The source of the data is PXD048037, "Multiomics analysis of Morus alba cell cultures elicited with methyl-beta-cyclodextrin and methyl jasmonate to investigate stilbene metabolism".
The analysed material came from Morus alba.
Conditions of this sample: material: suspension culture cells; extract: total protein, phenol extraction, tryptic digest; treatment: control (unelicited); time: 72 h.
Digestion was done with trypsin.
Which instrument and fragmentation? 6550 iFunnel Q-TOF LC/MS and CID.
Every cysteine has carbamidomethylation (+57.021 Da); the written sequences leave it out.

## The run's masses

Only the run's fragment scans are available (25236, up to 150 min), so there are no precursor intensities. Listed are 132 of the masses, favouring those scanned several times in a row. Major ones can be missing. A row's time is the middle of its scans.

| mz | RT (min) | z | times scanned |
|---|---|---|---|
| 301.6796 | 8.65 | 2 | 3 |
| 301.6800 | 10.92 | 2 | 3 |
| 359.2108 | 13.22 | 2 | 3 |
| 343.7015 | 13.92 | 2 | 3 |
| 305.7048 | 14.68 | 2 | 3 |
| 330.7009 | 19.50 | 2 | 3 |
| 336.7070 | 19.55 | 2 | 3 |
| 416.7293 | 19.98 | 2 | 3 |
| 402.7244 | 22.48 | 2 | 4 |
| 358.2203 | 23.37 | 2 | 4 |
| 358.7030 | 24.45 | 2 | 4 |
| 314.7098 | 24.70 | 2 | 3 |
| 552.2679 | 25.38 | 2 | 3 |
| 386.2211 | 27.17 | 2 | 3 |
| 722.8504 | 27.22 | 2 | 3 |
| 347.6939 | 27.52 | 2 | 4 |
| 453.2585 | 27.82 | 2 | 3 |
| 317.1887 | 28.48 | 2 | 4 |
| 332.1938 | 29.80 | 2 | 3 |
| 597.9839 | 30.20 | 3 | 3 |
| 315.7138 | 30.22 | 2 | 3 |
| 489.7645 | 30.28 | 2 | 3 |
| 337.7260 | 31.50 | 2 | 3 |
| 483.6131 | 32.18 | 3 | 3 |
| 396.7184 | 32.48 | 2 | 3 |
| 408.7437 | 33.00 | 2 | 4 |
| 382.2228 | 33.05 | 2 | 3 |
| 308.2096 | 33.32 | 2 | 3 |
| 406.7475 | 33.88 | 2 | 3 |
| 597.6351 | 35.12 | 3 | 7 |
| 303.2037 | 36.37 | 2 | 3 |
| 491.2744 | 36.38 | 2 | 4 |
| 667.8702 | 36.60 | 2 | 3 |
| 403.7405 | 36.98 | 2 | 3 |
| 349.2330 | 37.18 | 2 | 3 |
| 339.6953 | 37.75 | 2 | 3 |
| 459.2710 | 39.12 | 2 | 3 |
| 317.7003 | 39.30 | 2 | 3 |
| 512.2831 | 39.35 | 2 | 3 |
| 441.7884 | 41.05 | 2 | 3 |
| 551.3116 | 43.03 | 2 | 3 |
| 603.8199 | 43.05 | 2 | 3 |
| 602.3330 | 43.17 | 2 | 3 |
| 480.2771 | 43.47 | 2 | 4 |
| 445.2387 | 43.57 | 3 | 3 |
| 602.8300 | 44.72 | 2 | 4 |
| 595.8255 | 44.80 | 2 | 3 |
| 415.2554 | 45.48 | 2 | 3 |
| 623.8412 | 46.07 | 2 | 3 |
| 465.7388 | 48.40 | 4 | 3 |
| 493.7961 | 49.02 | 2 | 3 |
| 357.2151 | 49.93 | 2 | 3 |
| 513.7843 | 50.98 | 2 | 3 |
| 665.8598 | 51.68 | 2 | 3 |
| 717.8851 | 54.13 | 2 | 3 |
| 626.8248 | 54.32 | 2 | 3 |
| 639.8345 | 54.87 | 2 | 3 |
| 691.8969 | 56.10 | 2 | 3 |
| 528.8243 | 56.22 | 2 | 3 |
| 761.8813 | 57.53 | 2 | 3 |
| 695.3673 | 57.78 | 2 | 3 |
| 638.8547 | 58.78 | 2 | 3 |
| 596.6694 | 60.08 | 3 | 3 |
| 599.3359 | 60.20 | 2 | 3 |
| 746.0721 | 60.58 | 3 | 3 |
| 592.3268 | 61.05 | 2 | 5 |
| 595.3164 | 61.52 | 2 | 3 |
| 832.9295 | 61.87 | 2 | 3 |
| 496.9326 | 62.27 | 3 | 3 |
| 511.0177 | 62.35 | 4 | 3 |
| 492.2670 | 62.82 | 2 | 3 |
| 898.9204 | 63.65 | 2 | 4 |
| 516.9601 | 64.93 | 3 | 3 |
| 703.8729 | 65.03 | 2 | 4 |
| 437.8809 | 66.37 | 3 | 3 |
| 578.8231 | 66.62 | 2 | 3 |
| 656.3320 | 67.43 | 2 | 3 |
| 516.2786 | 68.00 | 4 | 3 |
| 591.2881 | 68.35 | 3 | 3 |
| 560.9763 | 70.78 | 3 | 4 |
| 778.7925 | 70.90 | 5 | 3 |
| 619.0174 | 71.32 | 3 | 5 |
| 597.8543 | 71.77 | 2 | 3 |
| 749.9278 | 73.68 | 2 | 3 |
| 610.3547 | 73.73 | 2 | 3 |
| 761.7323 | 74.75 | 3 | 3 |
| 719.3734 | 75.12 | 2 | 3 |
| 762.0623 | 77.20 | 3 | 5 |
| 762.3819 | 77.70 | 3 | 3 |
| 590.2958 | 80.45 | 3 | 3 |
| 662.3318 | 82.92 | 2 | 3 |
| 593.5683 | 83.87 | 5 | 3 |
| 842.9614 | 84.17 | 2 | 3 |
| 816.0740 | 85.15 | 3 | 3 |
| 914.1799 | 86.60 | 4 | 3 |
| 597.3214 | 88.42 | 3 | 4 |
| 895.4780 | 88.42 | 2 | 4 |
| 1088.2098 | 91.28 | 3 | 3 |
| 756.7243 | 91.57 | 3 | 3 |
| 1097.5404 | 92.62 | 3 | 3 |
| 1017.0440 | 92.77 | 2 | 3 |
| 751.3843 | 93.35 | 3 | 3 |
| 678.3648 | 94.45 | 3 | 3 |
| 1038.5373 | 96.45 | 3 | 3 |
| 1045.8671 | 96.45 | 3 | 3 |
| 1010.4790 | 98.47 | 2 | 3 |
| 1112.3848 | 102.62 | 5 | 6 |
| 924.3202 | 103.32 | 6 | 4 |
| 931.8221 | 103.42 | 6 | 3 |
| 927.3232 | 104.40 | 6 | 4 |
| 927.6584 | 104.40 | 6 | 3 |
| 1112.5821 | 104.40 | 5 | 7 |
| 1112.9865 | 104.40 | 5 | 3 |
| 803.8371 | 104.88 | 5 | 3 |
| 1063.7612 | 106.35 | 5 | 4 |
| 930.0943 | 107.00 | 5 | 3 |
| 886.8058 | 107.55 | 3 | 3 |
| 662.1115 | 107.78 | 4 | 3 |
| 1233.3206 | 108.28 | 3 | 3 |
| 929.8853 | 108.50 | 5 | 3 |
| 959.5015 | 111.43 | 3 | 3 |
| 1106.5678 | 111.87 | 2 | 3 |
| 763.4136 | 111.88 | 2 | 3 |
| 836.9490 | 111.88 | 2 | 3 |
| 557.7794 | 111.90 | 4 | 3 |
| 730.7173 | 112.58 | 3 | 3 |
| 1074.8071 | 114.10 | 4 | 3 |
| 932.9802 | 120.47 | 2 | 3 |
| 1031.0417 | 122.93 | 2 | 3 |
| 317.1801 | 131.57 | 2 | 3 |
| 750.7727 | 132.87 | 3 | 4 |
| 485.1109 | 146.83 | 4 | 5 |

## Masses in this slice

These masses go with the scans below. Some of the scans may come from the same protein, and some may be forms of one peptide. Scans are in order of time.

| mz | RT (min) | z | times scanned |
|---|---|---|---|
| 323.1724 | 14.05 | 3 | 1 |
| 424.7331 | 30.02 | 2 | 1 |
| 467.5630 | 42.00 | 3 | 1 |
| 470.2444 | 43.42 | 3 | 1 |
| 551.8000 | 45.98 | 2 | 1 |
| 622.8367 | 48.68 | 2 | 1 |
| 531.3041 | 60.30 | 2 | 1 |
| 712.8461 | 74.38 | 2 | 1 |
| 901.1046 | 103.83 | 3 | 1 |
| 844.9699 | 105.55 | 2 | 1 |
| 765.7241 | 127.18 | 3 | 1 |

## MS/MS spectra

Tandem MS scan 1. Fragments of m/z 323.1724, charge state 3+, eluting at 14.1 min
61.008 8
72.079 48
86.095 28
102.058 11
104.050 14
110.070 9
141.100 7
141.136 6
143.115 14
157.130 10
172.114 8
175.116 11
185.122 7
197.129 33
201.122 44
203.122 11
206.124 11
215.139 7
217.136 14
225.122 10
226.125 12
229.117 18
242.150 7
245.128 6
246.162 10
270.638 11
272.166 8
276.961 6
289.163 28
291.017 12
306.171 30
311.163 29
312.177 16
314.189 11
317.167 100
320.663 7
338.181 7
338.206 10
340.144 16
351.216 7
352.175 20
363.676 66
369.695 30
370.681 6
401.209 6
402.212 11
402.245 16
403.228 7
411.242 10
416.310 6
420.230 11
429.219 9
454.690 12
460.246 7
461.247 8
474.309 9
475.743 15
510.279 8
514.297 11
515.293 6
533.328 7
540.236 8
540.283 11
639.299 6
Putative peptide: QLDAEVHR
ID confidence: confident, 99%
Explained peaks: V immonium at 72.079, L/I immonium at 86.095, H immonium at 110.070, y1 at 175.116, internal-LD-CO at 201.122, y3++ at 206.124, b2-NH3 at 225.122, internal-LD at 229.117, b2 at 242.150, y5++ at 306.171, y2 at 312.177, precursor-H2O+++ at 317.167, b3-NH3 at 340.144, y6++ at 363.676, y3 at 411.242, y7++ at 420.230, b5-NH3 at 540.236, y4 at 540.283, b6-NH3 at 639.299

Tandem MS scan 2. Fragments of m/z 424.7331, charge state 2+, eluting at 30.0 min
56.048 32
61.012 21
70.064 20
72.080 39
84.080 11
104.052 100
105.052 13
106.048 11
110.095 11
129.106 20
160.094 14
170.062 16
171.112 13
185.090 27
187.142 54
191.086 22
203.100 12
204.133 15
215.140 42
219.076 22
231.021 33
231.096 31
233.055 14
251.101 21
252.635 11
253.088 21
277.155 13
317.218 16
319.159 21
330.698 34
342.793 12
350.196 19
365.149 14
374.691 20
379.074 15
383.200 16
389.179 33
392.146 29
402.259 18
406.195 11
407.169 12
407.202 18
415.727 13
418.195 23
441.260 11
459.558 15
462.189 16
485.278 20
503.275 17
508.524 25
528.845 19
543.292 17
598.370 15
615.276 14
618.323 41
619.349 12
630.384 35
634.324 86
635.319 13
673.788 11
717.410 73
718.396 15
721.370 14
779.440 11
Putative peptide: MSDVVLGK
ID confidence: probable, 95%
Explained peaks: V immonium at 72.080, K-NH3 immonium at 84.080, M immonium at 104.052, a2 at 191.086, y2 at 204.133, b2 at 219.076, y3 at 317.218, precursor-H2O++ at 415.727, y6 at 630.384, y7 at 717.410

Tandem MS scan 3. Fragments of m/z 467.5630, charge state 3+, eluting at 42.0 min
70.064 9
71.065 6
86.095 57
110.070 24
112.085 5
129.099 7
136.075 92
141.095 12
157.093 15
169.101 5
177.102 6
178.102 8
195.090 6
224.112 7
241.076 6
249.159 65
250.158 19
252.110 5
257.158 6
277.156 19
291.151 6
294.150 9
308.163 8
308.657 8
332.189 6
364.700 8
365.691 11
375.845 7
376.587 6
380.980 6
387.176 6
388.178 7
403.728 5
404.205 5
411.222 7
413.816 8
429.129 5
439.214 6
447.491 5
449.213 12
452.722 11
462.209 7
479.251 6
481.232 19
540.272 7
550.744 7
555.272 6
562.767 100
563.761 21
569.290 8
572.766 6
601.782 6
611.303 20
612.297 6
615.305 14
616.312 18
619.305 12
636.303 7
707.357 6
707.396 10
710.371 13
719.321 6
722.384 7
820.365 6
Putative peptide: YIYGGHVAAYMR
ID confidence: confident, 99%
Explained peaks: L/I immonium at 86.095, H immonium at 110.070, Y immonium at 136.075, a2 at 249.159, internal-GGH at 252.110, b2 at 277.156, y8++ at 452.722, y9++ at 481.232, y10++ at 562.767, y5 at 611.303, y11++ at 619.305, y6 at 710.371

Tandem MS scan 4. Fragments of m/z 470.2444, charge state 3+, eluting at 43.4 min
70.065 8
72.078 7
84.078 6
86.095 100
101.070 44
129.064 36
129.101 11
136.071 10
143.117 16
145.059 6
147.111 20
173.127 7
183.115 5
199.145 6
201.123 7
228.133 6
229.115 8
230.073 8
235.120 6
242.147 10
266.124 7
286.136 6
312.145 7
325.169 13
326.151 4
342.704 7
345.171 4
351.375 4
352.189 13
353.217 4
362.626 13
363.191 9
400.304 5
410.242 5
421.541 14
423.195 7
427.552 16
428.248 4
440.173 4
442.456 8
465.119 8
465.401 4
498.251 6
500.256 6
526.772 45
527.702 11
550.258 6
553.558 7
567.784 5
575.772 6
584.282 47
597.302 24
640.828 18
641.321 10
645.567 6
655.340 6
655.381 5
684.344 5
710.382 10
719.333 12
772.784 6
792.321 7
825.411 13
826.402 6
Putative peptide: GALDGGLDIPHSEK
ID confidence: probable, 90%
Explained peaks: P immonium at 70.065, L/I immonium at 86.095, a2 at 101.070, b2 at 129.064, y1-H2O at 129.101, y1 at 147.111, internal-GGL at 228.133, internal-PH at 235.120, b3 at 242.147, y3-H2O at 345.171, y3 at 363.191, y12+++ at 427.552, y4 at 500.256, y10++ at 526.772, y11-NH3++ at 575.772, y11++ at 584.282, y5 at 597.302, y12++ at 640.828, y6 at 710.382, y7 at 825.411

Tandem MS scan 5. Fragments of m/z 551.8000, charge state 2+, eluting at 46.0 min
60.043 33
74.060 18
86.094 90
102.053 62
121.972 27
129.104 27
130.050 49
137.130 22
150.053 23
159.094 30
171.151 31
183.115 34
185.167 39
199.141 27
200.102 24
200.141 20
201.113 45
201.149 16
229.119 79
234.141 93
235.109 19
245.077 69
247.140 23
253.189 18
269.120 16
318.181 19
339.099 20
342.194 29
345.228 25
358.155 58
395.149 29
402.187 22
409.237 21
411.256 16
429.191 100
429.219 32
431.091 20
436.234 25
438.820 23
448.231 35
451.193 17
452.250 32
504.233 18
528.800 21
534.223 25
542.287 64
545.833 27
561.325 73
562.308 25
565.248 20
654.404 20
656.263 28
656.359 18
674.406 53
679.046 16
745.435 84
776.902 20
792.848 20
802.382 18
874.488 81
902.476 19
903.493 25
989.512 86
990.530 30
Putative peptide: LDEALRSWL
ID confidence: confident, 99%
Explained peaks: L/I immonium at 86.094, W immonium at 159.094, b2 at 229.119, y2 at 318.181, b3 at 358.155, b4 at 429.191, b5 at 542.287, y4 at 561.325, y5 at 674.406, y6 at 745.435, y7 at 874.488, y8 at 989.512

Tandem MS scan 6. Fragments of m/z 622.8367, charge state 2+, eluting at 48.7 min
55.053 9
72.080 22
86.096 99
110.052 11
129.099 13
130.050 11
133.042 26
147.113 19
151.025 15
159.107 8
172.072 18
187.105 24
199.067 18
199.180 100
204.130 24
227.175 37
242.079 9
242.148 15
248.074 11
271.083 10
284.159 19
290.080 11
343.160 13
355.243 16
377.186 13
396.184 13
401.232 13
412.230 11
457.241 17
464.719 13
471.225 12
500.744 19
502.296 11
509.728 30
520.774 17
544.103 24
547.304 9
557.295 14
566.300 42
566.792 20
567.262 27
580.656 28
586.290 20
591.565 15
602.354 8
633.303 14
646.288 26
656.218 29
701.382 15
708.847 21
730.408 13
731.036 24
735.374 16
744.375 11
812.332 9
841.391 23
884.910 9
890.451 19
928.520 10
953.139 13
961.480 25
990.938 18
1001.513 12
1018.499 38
Putative peptide: LLGACEVNALGK
ID confidence: confident, 99%
Explained peaks: V immonium at 72.080, L/I immonium at 86.096, C(cam) immonium at 133.042, y1 at 147.113, y2-NH3 at 187.105, a2 at 199.180, y2 at 204.130, b2 at 227.175, internal-LGA at 242.148, internal-EVN at 343.160, y10-H2O++ at 500.744, y5 at 502.296, y11-H2O++ at 557.295, y11++ at 566.300, y7 at 730.408, y8 at 890.451, y9 at 961.480, y10 at 1018.499

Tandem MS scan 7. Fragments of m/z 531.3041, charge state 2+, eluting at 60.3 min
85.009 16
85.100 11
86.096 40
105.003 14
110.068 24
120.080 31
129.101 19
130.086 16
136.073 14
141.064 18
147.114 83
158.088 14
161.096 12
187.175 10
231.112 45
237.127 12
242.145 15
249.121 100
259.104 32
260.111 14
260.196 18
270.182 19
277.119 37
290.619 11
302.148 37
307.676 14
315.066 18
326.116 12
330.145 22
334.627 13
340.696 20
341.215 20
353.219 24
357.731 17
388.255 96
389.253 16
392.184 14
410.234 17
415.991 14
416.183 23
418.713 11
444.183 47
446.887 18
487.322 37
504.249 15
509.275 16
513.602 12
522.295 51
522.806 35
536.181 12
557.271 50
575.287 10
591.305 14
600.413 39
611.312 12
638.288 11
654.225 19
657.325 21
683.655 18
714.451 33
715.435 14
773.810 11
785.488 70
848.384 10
Putative peptide: EFANLVGAIK
ID confidence: confident, 99%
Explained peaks: L/I immonium at 86.096, F immonium at 120.080, y1-H2O at 129.101, y1-NH3 at 130.086, y1 at 147.114, a2 at 249.121, b2-H2O at 259.104, y2 at 260.196, internal-LVG at 270.182, b2 at 277.119, b3-H2O at 330.145, y7++ at 357.731, y4 at 388.255, b4-H2O at 444.183, y5 at 487.322, precursor-H2O++ at 522.295, b5-H2O at 557.271, b5 at 575.287, y6 at 600.413, b6-NH3 at 657.325, y7 at 714.451, y8 at 785.488

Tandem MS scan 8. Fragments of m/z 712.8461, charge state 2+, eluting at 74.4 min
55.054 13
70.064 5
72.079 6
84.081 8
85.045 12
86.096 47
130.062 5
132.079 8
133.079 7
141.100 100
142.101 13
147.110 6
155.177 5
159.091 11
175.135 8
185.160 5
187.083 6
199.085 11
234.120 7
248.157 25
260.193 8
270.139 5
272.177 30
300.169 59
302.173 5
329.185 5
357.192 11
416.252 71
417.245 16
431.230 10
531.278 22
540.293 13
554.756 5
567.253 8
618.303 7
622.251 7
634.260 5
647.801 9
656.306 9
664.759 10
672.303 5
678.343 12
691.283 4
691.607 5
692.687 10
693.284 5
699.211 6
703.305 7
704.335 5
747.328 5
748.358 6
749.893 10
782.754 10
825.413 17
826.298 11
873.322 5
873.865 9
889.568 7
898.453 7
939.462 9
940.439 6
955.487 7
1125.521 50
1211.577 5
Putative peptide: LWGENFFDPATK
ID confidence: confident, 99%
Explained peaks: P immonium at 70.064, K-NH3 immonium at 84.081, L/I immonium at 86.096, y1 at 147.110, W immonium at 159.091, y2 at 248.157, a2 at 272.177, b2 at 300.169, y3-NH3 at 302.173, b3 at 357.192, y4 at 416.252, y5 at 531.278, y10-NH3++ at 554.756, y11-NH3++ at 647.801, y11++ at 656.306, y6 at 678.343, precursor-NH3++ at 704.335, y7 at 825.413, y8 at 939.462, y10 at 1125.521

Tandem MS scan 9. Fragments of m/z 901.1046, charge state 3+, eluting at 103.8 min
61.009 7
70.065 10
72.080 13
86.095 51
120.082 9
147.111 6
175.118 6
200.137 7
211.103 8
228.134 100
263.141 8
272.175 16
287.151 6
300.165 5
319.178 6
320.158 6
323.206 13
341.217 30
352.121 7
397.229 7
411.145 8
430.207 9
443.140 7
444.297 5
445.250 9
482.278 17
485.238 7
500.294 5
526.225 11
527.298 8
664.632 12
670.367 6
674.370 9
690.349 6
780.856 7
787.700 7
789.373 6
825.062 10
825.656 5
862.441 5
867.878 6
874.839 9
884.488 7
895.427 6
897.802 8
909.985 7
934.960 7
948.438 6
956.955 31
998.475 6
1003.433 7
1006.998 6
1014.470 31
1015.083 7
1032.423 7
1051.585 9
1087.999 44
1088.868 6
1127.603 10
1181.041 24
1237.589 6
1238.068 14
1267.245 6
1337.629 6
Putative peptide: LNLWFDPTTEFHSYSIFWNQR
ID confidence: probable, 90%
Explained peaks: P immonium at 70.065, L/I immonium at 86.095, F immonium at 120.082, y1 at 175.118, a2 at 200.137, b2 at 228.134, b3-H2O at 323.206, b3 at 341.217, b4 at 527.298, b5 at 674.370, y18+++ at 787.700, b14-NH3++ at 867.878, precursor-NH3+++ at 895.427, y15-NH3++ at 948.438, y15++ at 956.955, y16++ at 1014.470, y17++ at 1087.999, y18++ at 1181.041, y19++ at 1237.589, y10 at 1337.629

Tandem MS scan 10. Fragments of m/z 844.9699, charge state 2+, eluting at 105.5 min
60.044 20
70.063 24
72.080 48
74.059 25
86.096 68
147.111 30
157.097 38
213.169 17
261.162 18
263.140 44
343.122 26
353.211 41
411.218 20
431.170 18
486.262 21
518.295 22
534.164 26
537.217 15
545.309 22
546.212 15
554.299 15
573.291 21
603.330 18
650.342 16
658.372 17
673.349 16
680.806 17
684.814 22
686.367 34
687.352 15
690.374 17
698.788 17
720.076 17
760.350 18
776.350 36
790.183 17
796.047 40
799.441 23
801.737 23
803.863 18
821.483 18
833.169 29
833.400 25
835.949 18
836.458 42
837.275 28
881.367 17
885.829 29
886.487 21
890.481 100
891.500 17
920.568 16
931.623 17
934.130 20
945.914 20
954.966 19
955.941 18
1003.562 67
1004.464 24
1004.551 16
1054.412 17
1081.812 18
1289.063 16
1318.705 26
Putative peptide: VGTLDSLLSLSDDLLK
ID confidence: confident, 99%
Explained peaks: S immonium at 60.044, V immonium at 72.080, T immonium at 74.059, L/I immonium at 86.096, y1 at 147.111, b2 at 157.097, b4-H2O at 353.211, b5 at 486.262, b6 at 573.291, y5 at 603.330, a7 at 658.372, y6-NH3 at 673.349, b7 at 686.367, y6 at 690.374, b8 at 799.441, precursor-H2O++ at 835.949, precursor-NH3++ at 836.458, b9 at 886.487, y8 at 890.481, y9 at 1003.562, y12 at 1318.705

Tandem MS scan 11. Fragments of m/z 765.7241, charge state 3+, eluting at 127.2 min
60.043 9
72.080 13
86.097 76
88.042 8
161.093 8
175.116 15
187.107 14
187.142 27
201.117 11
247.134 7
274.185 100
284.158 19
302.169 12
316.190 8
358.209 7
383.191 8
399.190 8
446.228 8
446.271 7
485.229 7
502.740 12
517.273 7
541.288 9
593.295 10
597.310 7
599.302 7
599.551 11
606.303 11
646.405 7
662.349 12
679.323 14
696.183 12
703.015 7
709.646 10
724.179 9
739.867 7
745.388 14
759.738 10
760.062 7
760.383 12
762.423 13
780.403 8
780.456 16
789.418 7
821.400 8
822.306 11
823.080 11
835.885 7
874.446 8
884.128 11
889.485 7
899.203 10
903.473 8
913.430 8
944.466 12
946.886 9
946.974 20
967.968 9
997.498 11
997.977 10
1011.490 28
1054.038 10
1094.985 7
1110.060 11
Putative peptide: STLTDSLVAAAGIIAQEVAGDVR with a calcium ion in place of two protons (+37.947 Da); the site is not settled
ID confidence: possible, 40%
Other candidates: other - possible, 60%
Explained peaks: S immonium at 60.043, V immonium at 72.080, L/I immonium at 86.097, a2 at 161.093, y1 at 175.116, y2 at 274.185, b3-H2O at 284.158, b3 at 302.169, y4 at 446.228, y5 at 517.273, y7 at 745.388, y9 at 944.466, y19++ at 946.974, y20++ at 997.498, y21++ at 1054.038

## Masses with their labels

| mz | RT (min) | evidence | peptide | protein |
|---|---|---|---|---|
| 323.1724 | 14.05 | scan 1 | QLDAEVHR | 60S ribosomal protein L5 (W9RF78) |
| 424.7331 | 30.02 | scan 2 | MSDVVLGK | Sorting nexin 1 (W9R2C6) |
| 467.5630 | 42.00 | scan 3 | YIYGGHVAAYMR | 60S ribosomal protein L5 (W9RF78) |
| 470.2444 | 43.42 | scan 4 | GALDGGLDIPHSEK | 60S ribosomal protein L5 (W9RF78) |
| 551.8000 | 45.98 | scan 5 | LDEALRSWL | Blue copper protein (W9RTR2) |
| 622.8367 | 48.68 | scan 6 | LLGACEVNALGK | Sorting nexin 1 (W9R2C6) |
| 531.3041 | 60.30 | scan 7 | EFANLVGAIK | Putative oxidoreductase (W9QXT2) |
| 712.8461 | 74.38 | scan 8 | LWGENFFDPATK | Elongation factor 2 (W9R0F3) |
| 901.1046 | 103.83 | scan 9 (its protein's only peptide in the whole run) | LNLWFDPTTEFHSYSIFWNQR | Xyloglucan endotransglucosylase/hydrolase (W9S2U9) (rests on one peptide) |
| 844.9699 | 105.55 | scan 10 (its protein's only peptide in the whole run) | VGTLDSLLSLSDDLLK | V-type proton ATPase subunit C (W9RB82) (rests on one peptide) |
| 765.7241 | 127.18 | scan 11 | STLTDSLVAAAGIIAQEVAGDVR with a calcium ion in place of two protons (+37.947 Da); the site is not settled (only a guess) | Elongation factor 2 (W9R0F3), if the peptide is right |

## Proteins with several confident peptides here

- Scans 1, 3 and 4: 3 peptides of 60S ribosomal protein L5 (L484_020380, W9RF78, Morus notabilis). These scans cover residues 169-182, 193-200 and 202-213 of its 305 residues.
- Scans 2 and 6: 2 peptides of Sorting nexin 1 (L484_019164, W9R2C6, Morus notabilis). These scans cover residues 169-176 and 231-242 of its 402 residues.